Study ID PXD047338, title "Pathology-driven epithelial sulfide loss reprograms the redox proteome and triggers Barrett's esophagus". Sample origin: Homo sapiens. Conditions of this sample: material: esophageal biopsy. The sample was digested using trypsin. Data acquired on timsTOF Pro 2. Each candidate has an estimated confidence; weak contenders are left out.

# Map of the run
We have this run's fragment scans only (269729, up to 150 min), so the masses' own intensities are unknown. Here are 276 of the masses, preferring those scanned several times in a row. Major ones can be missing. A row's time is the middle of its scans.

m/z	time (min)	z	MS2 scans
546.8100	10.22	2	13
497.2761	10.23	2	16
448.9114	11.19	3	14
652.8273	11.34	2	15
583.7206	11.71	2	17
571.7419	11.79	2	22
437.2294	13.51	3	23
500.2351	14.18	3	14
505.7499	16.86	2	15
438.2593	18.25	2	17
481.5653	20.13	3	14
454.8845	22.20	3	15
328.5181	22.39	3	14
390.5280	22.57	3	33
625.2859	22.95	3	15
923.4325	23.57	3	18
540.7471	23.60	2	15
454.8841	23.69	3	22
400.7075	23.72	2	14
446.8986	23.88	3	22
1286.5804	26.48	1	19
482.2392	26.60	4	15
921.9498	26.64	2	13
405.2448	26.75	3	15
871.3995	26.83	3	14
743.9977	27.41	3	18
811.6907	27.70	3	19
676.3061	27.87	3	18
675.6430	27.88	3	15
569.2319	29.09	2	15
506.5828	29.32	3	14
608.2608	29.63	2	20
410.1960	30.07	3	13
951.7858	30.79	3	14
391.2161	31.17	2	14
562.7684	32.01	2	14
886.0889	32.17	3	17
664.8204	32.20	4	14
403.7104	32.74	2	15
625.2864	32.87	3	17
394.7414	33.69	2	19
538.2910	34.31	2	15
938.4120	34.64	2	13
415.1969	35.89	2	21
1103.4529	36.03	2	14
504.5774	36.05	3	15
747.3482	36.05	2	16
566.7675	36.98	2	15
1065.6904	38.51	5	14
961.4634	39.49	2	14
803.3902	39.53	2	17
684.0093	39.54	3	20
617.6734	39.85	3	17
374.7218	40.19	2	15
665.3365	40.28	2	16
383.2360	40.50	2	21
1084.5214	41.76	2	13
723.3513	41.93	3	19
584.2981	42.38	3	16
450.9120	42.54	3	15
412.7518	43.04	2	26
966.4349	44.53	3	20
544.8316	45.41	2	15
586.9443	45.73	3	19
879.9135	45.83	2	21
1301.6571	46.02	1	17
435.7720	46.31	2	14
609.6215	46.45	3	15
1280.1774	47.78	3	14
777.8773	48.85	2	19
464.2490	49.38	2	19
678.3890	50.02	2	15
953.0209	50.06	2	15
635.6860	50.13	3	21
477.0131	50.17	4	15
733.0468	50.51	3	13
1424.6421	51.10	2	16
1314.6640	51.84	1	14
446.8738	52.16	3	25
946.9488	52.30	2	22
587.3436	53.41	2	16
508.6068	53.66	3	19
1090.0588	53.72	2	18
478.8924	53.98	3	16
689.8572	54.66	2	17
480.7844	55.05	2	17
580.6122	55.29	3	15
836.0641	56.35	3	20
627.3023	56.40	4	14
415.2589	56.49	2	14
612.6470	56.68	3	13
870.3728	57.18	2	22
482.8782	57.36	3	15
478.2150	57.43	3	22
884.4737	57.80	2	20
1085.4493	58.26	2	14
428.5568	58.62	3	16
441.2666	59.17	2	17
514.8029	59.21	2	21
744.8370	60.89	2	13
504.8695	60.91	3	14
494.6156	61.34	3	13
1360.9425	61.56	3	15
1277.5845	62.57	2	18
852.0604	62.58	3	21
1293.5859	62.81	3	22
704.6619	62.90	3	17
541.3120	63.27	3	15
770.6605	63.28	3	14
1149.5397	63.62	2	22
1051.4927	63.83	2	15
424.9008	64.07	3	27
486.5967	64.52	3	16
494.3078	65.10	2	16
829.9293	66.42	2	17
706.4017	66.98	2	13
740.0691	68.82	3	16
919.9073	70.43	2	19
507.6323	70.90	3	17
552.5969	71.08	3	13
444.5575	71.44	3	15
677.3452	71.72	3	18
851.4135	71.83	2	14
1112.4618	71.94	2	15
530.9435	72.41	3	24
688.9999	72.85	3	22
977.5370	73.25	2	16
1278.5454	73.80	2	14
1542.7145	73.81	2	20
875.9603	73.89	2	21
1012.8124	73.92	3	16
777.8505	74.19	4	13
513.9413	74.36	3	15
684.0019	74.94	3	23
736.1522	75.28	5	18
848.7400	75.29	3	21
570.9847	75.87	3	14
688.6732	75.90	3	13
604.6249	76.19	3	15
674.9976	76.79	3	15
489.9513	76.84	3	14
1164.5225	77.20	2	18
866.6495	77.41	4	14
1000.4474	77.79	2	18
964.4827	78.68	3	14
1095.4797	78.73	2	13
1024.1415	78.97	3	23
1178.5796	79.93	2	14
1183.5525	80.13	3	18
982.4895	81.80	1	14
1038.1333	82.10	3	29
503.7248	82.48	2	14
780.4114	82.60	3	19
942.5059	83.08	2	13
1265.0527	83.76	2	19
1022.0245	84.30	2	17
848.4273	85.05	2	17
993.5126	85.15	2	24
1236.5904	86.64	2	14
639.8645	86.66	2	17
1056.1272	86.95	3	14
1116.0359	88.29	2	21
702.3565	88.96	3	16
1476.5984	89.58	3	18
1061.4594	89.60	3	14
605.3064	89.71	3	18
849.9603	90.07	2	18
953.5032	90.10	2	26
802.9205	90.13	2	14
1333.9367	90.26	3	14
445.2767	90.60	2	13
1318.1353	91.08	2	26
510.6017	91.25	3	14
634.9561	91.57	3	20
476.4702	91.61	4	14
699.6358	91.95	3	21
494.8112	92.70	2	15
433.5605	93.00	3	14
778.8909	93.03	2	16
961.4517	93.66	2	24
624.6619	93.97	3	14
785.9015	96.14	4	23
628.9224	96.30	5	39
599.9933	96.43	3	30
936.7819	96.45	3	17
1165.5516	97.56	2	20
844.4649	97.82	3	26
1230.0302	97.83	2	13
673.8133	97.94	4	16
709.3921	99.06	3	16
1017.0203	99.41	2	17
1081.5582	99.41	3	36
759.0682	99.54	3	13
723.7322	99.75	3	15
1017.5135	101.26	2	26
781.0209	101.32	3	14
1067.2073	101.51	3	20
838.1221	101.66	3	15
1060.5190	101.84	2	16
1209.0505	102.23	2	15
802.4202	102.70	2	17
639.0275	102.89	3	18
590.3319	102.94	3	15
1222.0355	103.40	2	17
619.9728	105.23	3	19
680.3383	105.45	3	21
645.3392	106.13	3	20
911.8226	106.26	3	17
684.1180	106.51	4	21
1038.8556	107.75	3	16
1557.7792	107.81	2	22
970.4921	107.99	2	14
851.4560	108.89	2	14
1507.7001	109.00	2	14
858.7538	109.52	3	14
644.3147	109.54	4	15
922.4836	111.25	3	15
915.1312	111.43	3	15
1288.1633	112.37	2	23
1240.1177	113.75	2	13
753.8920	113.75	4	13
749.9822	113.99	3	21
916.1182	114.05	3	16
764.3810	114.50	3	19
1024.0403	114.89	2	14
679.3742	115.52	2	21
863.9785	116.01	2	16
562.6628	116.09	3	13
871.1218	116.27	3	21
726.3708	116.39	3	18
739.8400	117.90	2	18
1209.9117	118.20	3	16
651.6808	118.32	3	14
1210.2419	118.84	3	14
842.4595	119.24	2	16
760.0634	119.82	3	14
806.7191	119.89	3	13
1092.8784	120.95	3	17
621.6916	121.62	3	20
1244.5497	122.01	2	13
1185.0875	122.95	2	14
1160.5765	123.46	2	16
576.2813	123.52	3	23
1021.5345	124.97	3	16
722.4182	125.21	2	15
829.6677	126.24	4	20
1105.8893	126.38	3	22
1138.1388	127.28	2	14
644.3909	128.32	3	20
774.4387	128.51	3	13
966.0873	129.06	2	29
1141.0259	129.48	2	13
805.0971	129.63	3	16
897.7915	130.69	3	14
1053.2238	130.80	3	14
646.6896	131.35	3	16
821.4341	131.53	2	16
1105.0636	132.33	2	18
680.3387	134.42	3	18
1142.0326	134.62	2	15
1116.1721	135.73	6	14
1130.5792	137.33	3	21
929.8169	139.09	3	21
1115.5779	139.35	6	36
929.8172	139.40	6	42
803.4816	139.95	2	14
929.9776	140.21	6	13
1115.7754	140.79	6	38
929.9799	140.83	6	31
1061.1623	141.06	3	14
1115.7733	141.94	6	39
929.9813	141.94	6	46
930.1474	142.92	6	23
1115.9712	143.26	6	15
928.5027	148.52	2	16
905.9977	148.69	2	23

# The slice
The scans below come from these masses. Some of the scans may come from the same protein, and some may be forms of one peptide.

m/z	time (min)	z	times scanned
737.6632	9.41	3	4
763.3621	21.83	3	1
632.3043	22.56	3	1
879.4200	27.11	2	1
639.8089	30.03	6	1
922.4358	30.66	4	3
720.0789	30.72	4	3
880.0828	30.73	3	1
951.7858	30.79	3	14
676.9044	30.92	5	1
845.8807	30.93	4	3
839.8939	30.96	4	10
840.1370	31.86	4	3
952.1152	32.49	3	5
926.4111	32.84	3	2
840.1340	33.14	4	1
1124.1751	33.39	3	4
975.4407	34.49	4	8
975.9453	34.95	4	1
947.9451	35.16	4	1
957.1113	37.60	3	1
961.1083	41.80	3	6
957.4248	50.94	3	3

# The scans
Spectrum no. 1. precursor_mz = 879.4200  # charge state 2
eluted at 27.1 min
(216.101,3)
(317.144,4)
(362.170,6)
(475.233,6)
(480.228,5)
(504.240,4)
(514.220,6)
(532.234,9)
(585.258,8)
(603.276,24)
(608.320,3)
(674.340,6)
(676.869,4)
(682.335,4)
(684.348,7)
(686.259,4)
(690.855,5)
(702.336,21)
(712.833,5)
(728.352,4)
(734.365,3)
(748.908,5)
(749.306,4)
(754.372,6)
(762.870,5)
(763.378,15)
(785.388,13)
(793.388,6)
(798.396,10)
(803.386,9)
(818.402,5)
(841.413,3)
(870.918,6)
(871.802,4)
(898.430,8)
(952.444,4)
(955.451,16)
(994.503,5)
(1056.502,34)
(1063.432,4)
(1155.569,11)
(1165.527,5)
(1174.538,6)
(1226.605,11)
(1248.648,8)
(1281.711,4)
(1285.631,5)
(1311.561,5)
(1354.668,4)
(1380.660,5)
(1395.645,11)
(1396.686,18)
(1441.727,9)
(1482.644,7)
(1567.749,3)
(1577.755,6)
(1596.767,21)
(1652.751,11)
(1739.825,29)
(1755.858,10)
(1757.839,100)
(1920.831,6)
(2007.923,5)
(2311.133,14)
Best candidate: SQTSQAVTGGHTQIQAGS
Estimated probability: 99%
Protein: Cornulin (CRNN, Q9UBG3)
Fragment annotation: b2 at 216.10; b3 at 317.14; y4 at 362.17; a5 at 504.24; b5-18 at 514.22; b5 at 532.23; b6-18 at 585.26; b6 at 603.28; a7 at 674.34; b7 at 702.34; y15-17^2 at 712.83; b15-17^2 at 754.37; b15^2 at 762.87; b8-18 at 785.39; b16^2 at 798.40; b8 at 803.39; b17-17^2 at 818.40; y8 at 841.41; precursor-17^2 at 870.92; y9 at 898.43; y10 at 955.45; y11 at 1056.50; y12 at 1155.57; y13 at 1226.61; y14 at 1354.67; b14 at 1396.69; b16-18 at 1577.76; precursor at 1757.84

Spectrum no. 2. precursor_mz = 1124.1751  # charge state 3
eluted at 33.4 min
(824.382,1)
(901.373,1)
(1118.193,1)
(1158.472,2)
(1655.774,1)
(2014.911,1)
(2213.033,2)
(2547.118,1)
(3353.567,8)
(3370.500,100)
Best candidate: no reliable match

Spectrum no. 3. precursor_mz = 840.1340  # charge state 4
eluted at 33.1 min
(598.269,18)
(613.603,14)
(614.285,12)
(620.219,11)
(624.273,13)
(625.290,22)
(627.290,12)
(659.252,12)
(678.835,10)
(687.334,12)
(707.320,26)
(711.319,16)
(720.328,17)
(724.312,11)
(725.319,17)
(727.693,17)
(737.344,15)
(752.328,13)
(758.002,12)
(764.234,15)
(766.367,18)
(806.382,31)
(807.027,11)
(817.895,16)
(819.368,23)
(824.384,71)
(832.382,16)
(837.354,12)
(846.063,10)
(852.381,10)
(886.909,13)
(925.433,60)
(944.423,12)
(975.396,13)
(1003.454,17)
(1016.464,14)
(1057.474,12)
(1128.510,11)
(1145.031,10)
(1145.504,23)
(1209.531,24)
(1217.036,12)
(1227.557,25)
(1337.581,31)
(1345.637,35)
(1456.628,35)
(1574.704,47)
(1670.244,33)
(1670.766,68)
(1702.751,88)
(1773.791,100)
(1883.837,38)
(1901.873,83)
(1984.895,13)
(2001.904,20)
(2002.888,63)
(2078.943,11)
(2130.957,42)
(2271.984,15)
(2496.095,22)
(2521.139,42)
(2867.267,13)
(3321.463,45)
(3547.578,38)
Best candidate: AHQTGETVTGSGTQTQAGATQTVEQ(deam)DSSHQTGR
Estimated probability: 35%
Alternative assignments: AHQTGETVTGSGTQTQAGATQTVEQDSSHQ(deam)TGR (25%); AHQTGETVTGSGTQTQAGATQ(deam)TVEQDSSHQTGR (15%)
Protein: Cornulin (CRNN, Q9UBG3), if the peptide is right
Fragment annotation for the leading candidate: b13^2 at 614.29; b6 at 624.27; b7-18 at 707.32; b15-17^2 at 720.33; b7 at 725.32; y13^2 at 737.34; b8-18 at 806.38; b17-18^2 at 819.37; b8 at 824.38; b9 at 925.43; b22^2 at 1057.47; y22^2 at 1145.03; y10 at 1145.50; b13-18 at 1209.53; y24^2 at 1217.04; b13 at 1227.56; y13-17 at 1456.63; y14 at 1574.70; y16 at 1702.75; y17 at 1773.79; y18-18 at 1883.84; y18 at 1901.87; y19-18 at 1984.90; y19 at 2002.89; y20 at 2130.96; y22-17 at 2271.98

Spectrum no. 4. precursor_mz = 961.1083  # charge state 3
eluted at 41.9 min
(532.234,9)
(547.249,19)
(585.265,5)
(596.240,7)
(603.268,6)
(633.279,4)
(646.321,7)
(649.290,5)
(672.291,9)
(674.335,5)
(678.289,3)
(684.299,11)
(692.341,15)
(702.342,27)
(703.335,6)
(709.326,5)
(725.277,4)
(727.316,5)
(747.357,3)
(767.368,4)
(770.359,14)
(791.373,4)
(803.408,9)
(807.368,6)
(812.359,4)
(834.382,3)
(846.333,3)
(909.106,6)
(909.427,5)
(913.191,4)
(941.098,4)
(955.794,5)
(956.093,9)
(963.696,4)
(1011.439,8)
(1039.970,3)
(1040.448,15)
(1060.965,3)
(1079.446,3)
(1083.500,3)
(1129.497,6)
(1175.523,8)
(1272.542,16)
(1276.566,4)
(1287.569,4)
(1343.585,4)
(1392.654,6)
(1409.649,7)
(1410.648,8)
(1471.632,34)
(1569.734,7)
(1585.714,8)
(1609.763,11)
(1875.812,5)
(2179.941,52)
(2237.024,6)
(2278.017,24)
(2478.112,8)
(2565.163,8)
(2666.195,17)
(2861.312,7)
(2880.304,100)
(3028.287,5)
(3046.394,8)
Best candidate: SQTSQAVTGGHTQIQAGS(fo)HTETVEQDR
Estimated probability: 15%
Alternative assignments: SQTSQAVTGGHTQIQAGSHT(fo)ETVEQDR (10%); SQTSQAVTGGHT(fo)QIQAGSHTETVEQDR (10%)
Protein: Cornulin (CRNN, Q9UBG3), if the peptide is right
Fragment annotation for the leading candidate: b5 at 532.23; y4 at 547.25; b6-18 at 585.27; b6 at 603.27; y5 at 646.32; b7 at 702.34; y6 at 747.36; y14-17^2 at 791.37; y18^2 at 1011.44; y19^2 at 1039.97; y22^2 at 1175.52; b25-18^2 at 1287.57; y20 at 2179.94; y23 at 2478.11; y24 at 2565.16; y25 at 2666.20

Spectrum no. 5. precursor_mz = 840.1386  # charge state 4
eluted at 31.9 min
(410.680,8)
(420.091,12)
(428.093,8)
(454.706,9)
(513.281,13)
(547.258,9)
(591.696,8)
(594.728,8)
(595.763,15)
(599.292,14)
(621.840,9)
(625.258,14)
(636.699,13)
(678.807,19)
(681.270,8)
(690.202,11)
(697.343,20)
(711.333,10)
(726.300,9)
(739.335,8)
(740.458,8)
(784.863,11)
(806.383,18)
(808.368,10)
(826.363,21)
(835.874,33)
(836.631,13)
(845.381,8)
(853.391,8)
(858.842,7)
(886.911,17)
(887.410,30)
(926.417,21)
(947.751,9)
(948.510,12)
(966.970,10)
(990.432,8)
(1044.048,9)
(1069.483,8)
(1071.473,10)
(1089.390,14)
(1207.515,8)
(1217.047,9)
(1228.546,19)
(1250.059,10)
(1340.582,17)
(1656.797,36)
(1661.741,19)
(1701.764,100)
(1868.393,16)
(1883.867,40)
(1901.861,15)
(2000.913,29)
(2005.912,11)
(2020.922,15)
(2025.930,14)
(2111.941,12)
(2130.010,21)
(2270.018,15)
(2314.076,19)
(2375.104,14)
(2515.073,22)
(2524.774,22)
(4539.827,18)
Best candidate: AHQ(deam)TGETVTGSGTQTQAGATQTVEQDSSHQTGR
Estimated probability: 80%
Protein: Cornulin (CRNN, Q9UBG3), if the peptide is right
Fragment annotation: b9-18^2 at 454.71; b6 at 625.26; b14^2 at 678.81; b7 at 726.30; precursor-17^4 at 835.87; y17^2 at 886.91; y8 at 887.41; b9 at 926.42; b13 at 1228.55; y16 at 1701.76; y18-17 at 1883.87; y20-18 at 2111.94; y20 at 2130.01; y22-18 at 2270.02; y23 at 2375.10

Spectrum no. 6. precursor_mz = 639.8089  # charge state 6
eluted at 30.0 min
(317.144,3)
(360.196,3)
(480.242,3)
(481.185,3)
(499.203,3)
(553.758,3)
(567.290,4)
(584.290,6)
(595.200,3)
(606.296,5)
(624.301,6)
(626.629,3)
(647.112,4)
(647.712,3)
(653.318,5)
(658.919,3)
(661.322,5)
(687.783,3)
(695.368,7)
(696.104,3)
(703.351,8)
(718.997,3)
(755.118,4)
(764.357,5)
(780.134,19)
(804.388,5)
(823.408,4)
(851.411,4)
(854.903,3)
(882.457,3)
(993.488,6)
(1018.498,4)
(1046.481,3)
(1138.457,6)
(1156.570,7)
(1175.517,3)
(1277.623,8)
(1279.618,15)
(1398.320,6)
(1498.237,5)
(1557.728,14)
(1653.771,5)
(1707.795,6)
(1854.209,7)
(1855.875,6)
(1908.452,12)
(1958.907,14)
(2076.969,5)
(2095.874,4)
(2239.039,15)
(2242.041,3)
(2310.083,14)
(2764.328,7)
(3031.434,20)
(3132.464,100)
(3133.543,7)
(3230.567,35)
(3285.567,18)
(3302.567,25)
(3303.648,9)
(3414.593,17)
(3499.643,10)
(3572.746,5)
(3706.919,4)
Compared with scan 1, this peptide measures about 2075.98 Da heavier. Recurring here: that scan's b3. Moved by the same mass: that scan's y10 to 3031.43 (y29 here), y11 to 3132.46 (y30 here), y13 to 3302.57 (y32 here).
Best candidate: SQTSQAVTGGHTQIQAGSHTETVEQDRSQTVSHGGAR
Estimated probability: 90%
Protein: Cornulin (CRNN, Q9UBG3)
Fragment annotation: b3 at 317.14; y4 at 360.20; y6 at 584.29; y18^3 at 653.32; y14^2 at 764.36; y30-18^2 at 1557.73; y19-18 at 2076.97; y21 at 2239.04; y22 at 2310.08; y29 at 3031.43; y30 at 3132.46; y32-17 at 3285.57; y32 at 3302.57; y34-18 at 3499.64

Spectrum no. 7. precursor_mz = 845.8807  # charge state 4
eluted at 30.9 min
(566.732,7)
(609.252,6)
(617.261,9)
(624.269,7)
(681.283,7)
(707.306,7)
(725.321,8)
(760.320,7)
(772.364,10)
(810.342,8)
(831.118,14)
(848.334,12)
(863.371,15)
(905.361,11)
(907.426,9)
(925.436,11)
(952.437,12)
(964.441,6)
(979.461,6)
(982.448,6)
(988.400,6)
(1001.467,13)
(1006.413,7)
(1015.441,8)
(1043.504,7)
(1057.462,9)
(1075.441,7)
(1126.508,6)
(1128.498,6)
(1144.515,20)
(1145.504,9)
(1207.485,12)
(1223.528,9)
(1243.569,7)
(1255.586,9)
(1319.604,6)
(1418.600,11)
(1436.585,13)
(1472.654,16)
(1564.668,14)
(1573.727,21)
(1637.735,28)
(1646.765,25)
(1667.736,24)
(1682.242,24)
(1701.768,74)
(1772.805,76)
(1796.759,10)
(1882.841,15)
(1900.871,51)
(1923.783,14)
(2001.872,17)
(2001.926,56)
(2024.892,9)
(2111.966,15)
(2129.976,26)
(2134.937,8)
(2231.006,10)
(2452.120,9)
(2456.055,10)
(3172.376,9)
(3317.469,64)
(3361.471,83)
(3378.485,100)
Best candidate: no reliable match

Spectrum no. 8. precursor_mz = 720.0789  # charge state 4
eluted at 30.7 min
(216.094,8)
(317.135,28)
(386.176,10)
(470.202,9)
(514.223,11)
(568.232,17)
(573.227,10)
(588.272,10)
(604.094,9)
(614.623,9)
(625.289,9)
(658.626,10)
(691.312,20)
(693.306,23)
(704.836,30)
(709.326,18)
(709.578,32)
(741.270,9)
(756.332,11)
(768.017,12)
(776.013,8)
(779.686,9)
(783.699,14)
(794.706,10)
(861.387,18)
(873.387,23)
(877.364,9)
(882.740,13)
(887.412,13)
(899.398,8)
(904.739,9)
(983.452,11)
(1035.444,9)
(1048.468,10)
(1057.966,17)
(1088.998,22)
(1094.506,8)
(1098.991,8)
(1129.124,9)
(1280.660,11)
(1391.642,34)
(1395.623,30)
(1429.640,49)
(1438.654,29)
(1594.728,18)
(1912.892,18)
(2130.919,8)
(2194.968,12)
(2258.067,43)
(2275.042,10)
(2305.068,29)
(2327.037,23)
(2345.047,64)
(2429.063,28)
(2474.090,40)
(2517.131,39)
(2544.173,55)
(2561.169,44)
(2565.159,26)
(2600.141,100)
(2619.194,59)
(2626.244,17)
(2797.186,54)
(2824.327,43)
Best candidate: no peptide assigned

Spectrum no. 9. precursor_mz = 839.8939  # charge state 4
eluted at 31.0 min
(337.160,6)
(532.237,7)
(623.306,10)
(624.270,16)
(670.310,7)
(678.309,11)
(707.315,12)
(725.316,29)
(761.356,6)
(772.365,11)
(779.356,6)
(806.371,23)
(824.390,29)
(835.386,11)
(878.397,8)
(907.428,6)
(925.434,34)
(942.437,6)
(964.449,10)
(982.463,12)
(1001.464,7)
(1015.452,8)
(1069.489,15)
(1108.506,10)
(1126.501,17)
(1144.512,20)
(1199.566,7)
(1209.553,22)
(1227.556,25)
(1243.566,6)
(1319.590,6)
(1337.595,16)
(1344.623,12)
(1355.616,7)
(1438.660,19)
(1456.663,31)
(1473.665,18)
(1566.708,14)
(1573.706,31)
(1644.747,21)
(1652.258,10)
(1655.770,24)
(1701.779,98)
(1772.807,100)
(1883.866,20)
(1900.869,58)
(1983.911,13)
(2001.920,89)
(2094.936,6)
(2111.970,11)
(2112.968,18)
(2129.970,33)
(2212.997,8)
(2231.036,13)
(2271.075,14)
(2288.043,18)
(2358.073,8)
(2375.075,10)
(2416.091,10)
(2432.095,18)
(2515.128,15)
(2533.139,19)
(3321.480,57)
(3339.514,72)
Best candidate: AHQTGETVTGSGTQTQAGATQTVEQDSSHQTGR
Estimated probability: 98%
Protein: Cornulin (CRNN, Q9UBG3)
Fragment annotation: b3 at 337.16; b6 at 624.27; b14^2 at 678.31; b7-18 at 707.32; b7 at 725.32; y7 at 772.37; b8-18 at 806.37; b8 at 824.39; precursor-18^4 at 835.39; y17-17^2 at 878.40; b9-18 at 907.43; b9 at 925.43; y18-17^2 at 942.44; b10-18 at 964.45; b10 at 982.46; y19^2 at 1001.46; y9 at 1015.45; b11 at 1069.49; b12-18 at 1108.51; b12 at 1126.50; y10 at 1144.51; a13 at 1199.57; b13-18 at 1209.55; b13 at 1227.56; y11 at 1243.57; b14-18 at 1337.60; y12 at 1344.62; b14 at 1355.62; b15-18 at 1438.66; b15 at 1456.66; b16-18 at 1566.71; y14 at 1573.71; y15 at 1644.75; b17 at 1655.77; y16 at 1701.78; y17 at 1772.81; y18-17 at 1883.87; y18 at 1900.87; y19-18 at 1983.91; y19 at 2001.92; y20-18 at 2111.97; y20-17 at 2112.97; y20 at 2129.97; y21-18 at 2213.00; y21 at 2231.04; y22 at 2288.04; y23-17 at 2358.07; y23 at 2375.08; y24 at 2432.10; y25-18 at 2515.13; y25 at 2533.14

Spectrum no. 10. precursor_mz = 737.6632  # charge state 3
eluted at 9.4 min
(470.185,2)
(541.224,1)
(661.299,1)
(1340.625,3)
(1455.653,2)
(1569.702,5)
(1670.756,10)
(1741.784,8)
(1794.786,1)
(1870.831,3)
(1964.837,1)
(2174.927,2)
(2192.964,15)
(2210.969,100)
Best candidate: (pyro)-QTQEATNDQNRGTETHGQGR
Estimated probability: 90%
Protein: Cornulin (CRNN, Q9UBG3)
Fragment annotation: b4 at 470.19; b5 at 541.22; y12 at 1340.63; y13 at 1455.65; y14 at 1569.70; y15 at 1670.76; y16 at 1741.78; b16 at 1794.79; y17 at 1870.83; precursor at 2210.97

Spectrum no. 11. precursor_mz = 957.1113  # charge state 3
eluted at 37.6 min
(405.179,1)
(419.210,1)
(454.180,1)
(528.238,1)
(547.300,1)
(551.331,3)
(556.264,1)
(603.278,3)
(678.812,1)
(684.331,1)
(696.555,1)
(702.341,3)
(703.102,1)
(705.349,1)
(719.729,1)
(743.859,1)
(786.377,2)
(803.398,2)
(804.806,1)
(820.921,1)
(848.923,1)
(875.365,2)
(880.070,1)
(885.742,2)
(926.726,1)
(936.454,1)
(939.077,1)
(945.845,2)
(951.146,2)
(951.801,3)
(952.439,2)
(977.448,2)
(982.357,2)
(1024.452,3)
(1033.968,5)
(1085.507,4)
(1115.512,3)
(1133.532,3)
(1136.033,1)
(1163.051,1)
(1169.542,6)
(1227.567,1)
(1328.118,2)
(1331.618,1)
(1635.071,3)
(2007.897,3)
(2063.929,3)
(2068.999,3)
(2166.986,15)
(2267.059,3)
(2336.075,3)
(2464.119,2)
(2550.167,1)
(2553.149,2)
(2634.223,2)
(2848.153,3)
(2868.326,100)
Best candidate: SQTSQAVTGGH(ox)TQIQAGSHTETVEQDR
Estimated probability: 20%
Alternative assignments: SQTSQAVTGGHTQIQAGSH(ox)TETVEQDR (20%)
Protein: Cornulin (CRNN, Q9UBG3), if the peptide is right
Fragment annotation for the leading candidate: b6 at 603.28; b7-18 at 684.33; b7 at 702.34; b8-17 at 786.38; b8 at 803.40; y8 at 977.45; y19^2 at 1033.97; y22^2 at 1169.54; y21 at 2267.06; y24 at 2553.15

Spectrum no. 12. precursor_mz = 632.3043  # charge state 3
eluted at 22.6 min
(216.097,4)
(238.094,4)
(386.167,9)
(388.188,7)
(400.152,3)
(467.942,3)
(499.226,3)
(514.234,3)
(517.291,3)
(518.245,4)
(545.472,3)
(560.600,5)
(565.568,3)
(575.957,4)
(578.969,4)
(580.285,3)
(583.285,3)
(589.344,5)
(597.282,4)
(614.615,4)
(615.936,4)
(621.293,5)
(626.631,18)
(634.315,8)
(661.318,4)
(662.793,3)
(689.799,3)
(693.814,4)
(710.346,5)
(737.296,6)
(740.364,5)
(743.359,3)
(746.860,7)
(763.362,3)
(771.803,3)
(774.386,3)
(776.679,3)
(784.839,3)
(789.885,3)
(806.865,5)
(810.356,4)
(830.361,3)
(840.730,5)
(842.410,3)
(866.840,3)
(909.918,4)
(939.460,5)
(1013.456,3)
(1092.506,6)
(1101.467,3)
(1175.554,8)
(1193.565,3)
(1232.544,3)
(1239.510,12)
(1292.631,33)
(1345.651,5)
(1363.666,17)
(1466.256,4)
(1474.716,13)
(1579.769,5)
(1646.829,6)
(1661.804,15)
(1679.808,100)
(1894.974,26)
Against scan 1, the neutral mass is about 137.07 Da heavier. The peaks in common include that scan's b2. Shifted by that mass: scan 1's y4 to 499.23 (y5 here), y10 to 1092.51 (y11 here), y11 to 1193.57 (y12 here), y12 to 1292.63 (y13 here), y13 to 1363.67 (y14 here).
Best candidate: SQTSQAVTGGHTQIQAGSH
Estimated probability: 99%
Protein: Cornulin (CRNN, Q9UBG3)
Fragment annotation: b2 at 216.10; b4-18 at 386.17; y5 at 499.23; b5-18 at 514.23; y10^2 at 518.25; y12^2 at 597.28; precursor-17^3 at 626.63; y7 at 740.36; y16^2 at 789.89; b9-18 at 842.41; y11 at 1092.51; y12-18 at 1175.55; y12 at 1193.57; y13 at 1292.63; y14-18 at 1345.65; y14 at 1363.67; y15-17 at 1474.72; y17-18 at 1661.80; y17 at 1679.81

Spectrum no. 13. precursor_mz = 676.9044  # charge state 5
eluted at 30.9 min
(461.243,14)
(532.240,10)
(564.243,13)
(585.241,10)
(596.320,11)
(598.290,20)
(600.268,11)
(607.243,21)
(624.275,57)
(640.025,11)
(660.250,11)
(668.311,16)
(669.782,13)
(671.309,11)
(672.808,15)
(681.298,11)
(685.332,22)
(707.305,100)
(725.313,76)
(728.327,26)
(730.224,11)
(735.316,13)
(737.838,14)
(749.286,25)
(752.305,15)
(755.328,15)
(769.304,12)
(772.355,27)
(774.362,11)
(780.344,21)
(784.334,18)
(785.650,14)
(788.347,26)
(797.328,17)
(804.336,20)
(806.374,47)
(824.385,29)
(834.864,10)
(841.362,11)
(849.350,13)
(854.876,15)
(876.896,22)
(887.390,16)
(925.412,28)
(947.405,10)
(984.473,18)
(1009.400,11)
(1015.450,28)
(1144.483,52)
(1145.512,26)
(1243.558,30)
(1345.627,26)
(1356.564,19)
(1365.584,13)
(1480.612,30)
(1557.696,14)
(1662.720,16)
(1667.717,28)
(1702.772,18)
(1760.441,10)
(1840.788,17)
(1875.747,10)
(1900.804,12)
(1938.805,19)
Best candidate: no reliable match

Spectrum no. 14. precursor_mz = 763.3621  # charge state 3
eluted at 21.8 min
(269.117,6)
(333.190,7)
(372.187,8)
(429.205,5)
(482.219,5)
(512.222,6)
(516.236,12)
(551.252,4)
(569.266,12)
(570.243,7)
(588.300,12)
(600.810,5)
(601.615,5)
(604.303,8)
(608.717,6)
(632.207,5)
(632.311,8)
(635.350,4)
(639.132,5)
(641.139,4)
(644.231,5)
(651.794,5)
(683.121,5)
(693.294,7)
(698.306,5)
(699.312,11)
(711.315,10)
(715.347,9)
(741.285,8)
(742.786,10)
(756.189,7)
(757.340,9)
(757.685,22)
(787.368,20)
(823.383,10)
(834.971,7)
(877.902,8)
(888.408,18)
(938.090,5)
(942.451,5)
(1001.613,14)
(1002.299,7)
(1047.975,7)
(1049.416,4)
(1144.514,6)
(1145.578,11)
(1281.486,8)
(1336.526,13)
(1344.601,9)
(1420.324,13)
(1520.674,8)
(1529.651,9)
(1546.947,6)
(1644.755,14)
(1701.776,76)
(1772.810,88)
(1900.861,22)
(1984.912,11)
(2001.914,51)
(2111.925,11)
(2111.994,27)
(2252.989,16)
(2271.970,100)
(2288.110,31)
Relative to scan 9, the neutral mass is about 1068.48 Da lighter. Shared peaks include that scan's y10, y12, y15, y16, y17, y18 and y19.
Best candidate: GTQTQAGATQTVEQDSSHQTGR
Estimated probability: 70%
Protein: Cornulin (CRNN, Q9UBG3), if the peptide is right
Fragment annotation: y3 at 333.19; int. QTQA at 429.21; b5 at 516.24; b6-18 at 569.27; b6-17 at 570.24; b8-17 at 698.31; b8 at 715.35; precursor-18^3 at 757.34; precursor-17^3 at 757.69; y14^2 at 787.37; y17-18^2 at 877.90; y10 at 1144.51; y12 at 1344.60; y15 at 1644.76; y16 at 1701.78; y17 at 1772.81; y18 at 1900.86; y19-17 at 1984.91; y19 at 2001.91; y20-18 at 2111.99

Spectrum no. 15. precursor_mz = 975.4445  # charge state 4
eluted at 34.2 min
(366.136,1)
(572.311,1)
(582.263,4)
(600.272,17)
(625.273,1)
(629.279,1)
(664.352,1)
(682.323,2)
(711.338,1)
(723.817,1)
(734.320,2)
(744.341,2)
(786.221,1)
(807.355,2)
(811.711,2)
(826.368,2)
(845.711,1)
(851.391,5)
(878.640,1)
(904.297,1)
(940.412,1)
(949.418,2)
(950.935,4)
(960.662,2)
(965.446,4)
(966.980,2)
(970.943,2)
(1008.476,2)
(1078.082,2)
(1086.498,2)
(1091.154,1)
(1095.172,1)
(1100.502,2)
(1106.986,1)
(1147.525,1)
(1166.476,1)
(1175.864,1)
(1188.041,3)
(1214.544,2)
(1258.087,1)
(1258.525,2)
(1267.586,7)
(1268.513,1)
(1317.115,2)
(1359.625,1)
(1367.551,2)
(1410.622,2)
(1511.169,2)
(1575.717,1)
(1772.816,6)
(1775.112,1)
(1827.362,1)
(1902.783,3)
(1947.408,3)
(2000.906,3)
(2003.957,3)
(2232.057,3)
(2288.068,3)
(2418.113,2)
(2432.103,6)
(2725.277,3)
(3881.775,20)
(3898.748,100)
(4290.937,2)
Best candidate: EQDRAHQTGE(me)TVTGSGTQTQAGATQTVEQDSSHQTGR
Estimated probability: 25%
Protein: Cornulin (CRNN, Q9UBG3), if the peptide is right
Fragment annotation: b5-18 at 582.26; b5 at 600.27; b11-18^2 at 625.27; y21^3 at 744.34; b16-17^2 at 826.37; y16^2 at 851.39; b18-18^2 at 940.41; b18^2 at 949.42; y18^2 at 950.94; precursor-18^4 at 970.94; y32^3 at 1100.50; y23^2 at 1188.04; y35^3 at 1214.54; y25-18^2 at 1258.09; b11 at 1267.59; y17 at 1772.82; y22 at 2288.07; y24 at 2432.10; precursor at 3898.75

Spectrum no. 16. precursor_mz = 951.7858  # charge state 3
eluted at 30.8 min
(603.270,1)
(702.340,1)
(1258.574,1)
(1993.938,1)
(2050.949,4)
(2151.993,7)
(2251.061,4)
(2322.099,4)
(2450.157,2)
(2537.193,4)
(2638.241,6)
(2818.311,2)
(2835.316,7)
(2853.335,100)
Compared with scan 12, the neutral mass is about 958.44 Da heavier. Shifted by that mass: scan 12's y11 to 2050.95 (y19 here), y12 to 2151.99 (y20 here), y13 to 2251.06 (y21 here), y14 to 2322.10 (y22 here), y17 to 2638.24 (y25 here).
Best candidate: SQTSQAVTGGHTQIQAGSHTETVEQDR
Estimated probability: 90%
Protein: Cornulin (CRNN, Q9UBG3)
Fragment annotation: b6 at 603.27; b7 at 702.34; y11 at 1258.57; y18 at 1993.94; y19 at 2050.95; y20 at 2151.99; y21 at 2251.06; y22 at 2322.10; y23 at 2450.16; y24 at 2537.19; y25 at 2638.24; precursor at 2853.34

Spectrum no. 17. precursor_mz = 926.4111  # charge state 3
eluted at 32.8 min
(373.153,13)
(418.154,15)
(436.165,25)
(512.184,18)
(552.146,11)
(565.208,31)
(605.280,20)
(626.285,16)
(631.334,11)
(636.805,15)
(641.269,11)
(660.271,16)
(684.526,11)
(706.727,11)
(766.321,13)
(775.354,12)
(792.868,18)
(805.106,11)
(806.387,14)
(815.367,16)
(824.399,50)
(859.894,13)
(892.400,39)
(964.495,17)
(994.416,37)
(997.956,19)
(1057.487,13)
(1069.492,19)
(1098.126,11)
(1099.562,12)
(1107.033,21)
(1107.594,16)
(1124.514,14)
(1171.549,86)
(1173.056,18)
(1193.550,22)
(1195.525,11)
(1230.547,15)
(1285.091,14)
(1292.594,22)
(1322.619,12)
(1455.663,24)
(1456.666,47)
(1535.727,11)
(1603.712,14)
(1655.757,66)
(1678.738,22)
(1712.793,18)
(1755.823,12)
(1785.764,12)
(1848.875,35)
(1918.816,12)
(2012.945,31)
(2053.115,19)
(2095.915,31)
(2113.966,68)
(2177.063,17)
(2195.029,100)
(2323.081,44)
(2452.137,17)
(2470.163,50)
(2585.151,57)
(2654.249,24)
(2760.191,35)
Relative to scan 9, this peptide measures about 579.34 Da lighter. Shared peaks include that scan's b8, b11, b15 and b17.
Best candidate: AHQTGETVTGSGTQTQAGATQTVEQDSS
Estimated probability: 90%
Protein: Cornulin (CRNN, Q9UBG3)
Fragment annotation: y4-18 at 418.15; y4 at 436.17; y5 at 565.21; b13-18^2 at 605.28; b16^2 at 792.87; b8-18 at 806.39; b8 at 824.40; b19^2 at 892.40; y9 at 994.42; b21-18^2 at 997.96; b22^2 at 1057.49; b11 at 1069.49; b23^2 at 1107.03; b24^2 at 1171.55; y12 at 1193.55; b15 at 1456.67; b17 at 1655.76; b18 at 1712.79; b21 at 2012.95; b22 at 2113.97; b23-18 at 2195.03; b25-18 at 2452.14; b25 at 2470.16; b26 at 2585.15

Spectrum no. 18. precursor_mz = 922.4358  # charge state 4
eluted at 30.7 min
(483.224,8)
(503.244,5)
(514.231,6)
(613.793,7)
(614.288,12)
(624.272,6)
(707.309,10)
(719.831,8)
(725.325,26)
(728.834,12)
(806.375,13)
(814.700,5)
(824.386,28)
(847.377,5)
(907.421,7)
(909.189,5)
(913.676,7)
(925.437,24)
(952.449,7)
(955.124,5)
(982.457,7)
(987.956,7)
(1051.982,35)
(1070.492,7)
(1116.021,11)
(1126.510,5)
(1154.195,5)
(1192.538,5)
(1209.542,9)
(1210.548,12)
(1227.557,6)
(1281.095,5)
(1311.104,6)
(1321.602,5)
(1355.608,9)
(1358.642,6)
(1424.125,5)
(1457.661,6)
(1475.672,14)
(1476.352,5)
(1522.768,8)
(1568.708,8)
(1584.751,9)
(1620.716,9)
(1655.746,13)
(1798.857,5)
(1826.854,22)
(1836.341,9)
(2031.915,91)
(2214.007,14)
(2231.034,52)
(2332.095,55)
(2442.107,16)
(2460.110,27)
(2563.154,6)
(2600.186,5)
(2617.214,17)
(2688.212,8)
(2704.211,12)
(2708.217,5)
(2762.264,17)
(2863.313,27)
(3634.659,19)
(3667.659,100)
Best candidate: unknown

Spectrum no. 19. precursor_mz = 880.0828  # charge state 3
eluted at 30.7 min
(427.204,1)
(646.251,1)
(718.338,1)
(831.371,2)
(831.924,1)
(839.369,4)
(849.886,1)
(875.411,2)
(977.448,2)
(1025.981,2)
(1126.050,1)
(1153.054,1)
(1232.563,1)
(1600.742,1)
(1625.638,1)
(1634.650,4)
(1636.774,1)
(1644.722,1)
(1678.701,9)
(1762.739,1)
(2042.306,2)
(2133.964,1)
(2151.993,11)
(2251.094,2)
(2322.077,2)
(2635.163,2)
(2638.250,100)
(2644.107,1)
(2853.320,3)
Relative to scan 16, this peptide measures about 215.11 Da lighter. The peaks in common include scan 16's y20, y21 and y22.
Best candidate: TSQAVTGGHTQIQAGSHTETVEQDR
Estimated probability: 90%
Protein: Cornulin (CRNN, Q9UBG3)
Fragment annotation: y8 at 977.45; y19^2 at 1025.98; y21^2 at 1126.05; y22-17^2 at 1153.05; b24^2 at 1232.56; y20-18 at 2133.96; y20 at 2151.99; y21 at 2251.09; y22 at 2322.08; precursor at 2638.25

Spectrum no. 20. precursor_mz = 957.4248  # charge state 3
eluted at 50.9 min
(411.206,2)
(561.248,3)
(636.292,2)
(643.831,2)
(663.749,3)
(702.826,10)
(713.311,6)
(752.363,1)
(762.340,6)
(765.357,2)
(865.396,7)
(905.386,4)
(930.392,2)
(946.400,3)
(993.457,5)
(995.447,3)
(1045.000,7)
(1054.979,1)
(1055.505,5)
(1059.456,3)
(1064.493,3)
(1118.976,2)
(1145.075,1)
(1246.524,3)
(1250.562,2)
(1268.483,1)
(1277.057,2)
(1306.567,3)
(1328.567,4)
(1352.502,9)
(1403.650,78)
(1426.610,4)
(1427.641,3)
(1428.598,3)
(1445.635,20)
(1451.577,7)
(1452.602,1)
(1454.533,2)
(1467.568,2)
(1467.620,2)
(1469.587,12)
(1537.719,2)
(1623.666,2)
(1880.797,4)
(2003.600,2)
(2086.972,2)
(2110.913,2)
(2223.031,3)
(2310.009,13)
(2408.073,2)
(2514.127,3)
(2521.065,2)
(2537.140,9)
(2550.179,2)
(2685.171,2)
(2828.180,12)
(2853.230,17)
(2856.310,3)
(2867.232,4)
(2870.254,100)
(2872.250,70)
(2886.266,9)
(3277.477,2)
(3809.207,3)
Best candidate: WM(ox)QVSNPEAGETVPGGQAQTGASTESGR + a sodium ion in place of a proton (+21.982 Da) (site open)
Estimated probability: 25%
Alternative assignments: W(ox)MQVSNPEAGETVPGGQAQTGASTESGR and a sodium ion in place of a proton (+21.982 Da), position not fixed by the fragments (15%)
Protein: Cornulin (CRNN, Q9UBG3), if the peptide is right
Fragment annotation for the leading candidate: b4 at 561.25; y6 at 636.29; y9 at 865.40; y10 at 993.46; y22^2 at 1054.98; b9 at 1059.46; y11 at 1064.49; y15 at 1403.65; b13 at 1467.62; y24 at 2310.01; y26 at 2537.14; precursor at 2870.25

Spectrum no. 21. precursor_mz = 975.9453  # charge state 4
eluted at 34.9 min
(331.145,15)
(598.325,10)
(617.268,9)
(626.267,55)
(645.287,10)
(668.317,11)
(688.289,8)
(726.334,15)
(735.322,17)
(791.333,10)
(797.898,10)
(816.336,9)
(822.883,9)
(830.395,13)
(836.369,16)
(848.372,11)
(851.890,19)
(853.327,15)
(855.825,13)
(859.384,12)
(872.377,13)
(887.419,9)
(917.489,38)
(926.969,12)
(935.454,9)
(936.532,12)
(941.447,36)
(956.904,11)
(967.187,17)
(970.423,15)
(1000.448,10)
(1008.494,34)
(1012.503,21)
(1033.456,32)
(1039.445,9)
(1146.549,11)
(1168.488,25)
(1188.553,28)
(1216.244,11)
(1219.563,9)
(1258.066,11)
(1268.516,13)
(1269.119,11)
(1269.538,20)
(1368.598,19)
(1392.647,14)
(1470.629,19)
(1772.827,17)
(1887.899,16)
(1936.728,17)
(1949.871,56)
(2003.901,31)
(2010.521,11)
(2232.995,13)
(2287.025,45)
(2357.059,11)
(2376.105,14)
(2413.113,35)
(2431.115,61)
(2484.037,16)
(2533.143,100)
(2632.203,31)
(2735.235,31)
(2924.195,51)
Best candidate: EQDRAH(ox)QTGETVTGSGTQTQAGATQTVEQDSSHQTGR
Estimated probability: 35%
Protein: Cornulin (CRNN, Q9UBG3), if the peptide is right
Fragment annotation: b11-18^2 at 626.27; y6-17 at 668.32; b13-18^2 at 726.33; b13^2 at 735.32; y15^2 at 822.88; b9 at 1039.45; b10 at 1168.49; y25-18^2 at 1258.07; b11 at 1269.54; b12 at 1368.60; y17 at 1772.83; y23-18 at 2357.06; y25 at 2533.14; y26 at 2632.20

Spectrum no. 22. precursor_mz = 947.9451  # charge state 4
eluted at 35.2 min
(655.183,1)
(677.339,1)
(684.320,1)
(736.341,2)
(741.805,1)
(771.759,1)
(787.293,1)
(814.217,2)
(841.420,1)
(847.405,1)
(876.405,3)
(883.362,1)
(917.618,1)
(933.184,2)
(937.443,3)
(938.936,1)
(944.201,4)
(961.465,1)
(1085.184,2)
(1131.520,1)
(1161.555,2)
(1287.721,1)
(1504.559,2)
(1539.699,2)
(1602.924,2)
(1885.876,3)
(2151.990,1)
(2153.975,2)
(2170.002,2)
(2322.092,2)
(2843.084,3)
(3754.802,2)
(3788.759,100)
Best candidate: GTEIHGQGRSQTSQAVTGGHTQIQAGSHTETVEQDR
Estimated probability: 60%
Protein: Cornulin (CRNN, Q9UBG3), if the peptide is right
Fragment annotation: y19^3 at 684.32; y7 at 876.41; y22^2 at 1161.56; y20 at 2151.99; y22 at 2322.09; precursor at 3788.76

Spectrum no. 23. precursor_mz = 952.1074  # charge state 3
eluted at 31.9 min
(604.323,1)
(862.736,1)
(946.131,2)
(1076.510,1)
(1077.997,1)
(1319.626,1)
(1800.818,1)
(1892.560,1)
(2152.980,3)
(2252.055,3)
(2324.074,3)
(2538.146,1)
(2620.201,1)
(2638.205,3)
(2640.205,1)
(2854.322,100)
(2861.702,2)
Best candidate: SQTSQAVTGGHTQIQAGSHTETVEQDR with an M+1 precursor
Estimated probability: 20%
Alternative assignments: SQ(deam)TSQAVTGGHTQIQAGSHTETVEQDR (15%)
Protein: Cornulin (CRNN, Q9UBG3), if the peptide is right
Fragment annotation for the leading candidate: y20^2 at 1076.51; y25^2 at 1319.63; y25-18 at 2620.20; y25 at 2638.21

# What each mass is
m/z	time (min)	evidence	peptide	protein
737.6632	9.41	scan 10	(pyro)-QTQEATNDQNRGTETHGQGR	CRNN
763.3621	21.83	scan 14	GTQTQAGATQTVEQDSSHQTGR (uncertain)	CRNN, if the peptide is right
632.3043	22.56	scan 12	SQTSQAVTGGHTQIQAGSH	CRNN
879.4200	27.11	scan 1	SQTSQAVTGGHTQIQAGS	CRNN
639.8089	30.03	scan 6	SQTSQAVTGGHTQIQAGSHTETVEQDRSQTVSHGGAR	CRNN
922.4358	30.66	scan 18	unknown	-
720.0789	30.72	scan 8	unknown	-
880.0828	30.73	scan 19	TSQAVTGGHTQIQAGSHTETVEQDR	CRNN
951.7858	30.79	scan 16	SQTSQAVTGGHTQIQAGSHTETVEQDR	CRNN
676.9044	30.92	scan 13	unknown	-
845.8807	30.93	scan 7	unknown	-
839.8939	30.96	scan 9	AHQTGETVTGSGTQTQAGATQTVEQDSSHQTGR	CRNN
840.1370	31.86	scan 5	AHQ(deam)TGETVTGSGTQTQAGATQTVEQDSSHQTGR (uncertain)	CRNN, if the peptide is right
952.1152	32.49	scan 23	SQTSQAVTGGHTQIQAGSHTETVEQDR with an M+1 precursor (only a guess)	CRNN, if the peptide is right
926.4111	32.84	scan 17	AHQTGETVTGSGTQTQAGATQTVEQDSS	CRNN
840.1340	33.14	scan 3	AHQTGETVTGSGTQTQAGATQTVEQ(deam)DSSHQTGR (only a guess)	CRNN, if the peptide is right
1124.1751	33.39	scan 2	unknown	-
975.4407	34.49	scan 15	EQDRAHQTGE(me)TVTGSGTQTQAGATQTVEQDSSHQTGR (only a guess)	CRNN, if the peptide is right
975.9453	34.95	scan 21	EQDRAH(ox)QTGETVTGSGTQTQAGATQTVEQDSSHQTGR (only a guess)	CRNN, if the peptide is right
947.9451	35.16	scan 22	GTEIHGQGRSQTSQAVTGGHTQIQAGSHTETVEQDR (uncertain)	CRNN, if the peptide is right
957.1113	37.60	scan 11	SQTSQAVTGGH(ox)TQIQAGSHTETVEQDR (only a guess)	CRNN, if the peptide is right
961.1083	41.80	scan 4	SQTSQAVTGGHTQIQAGS(fo)HTETVEQDR (only a guess)	CRNN, if the peptide is right
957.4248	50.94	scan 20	WM(ox)QVSNPEAGETVPGGQAQTGASTESGR, carrying a sodium ion in place of a proton (+21.982 Da) at an undetermined site (only a guess)	CRNN, if the peptide is right

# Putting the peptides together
- Scans 1, 6, 9, 10, 12, 16, 17 and 19: 8 peptides of Cornulin (CRNN, Q9UBG3). These scans cover residues 220-252, 256-275 and 336-372 of its 495 residues. Scans 3, 4, 5, 11, 14, 15, 20, 21, 22 and 23 may belong here too.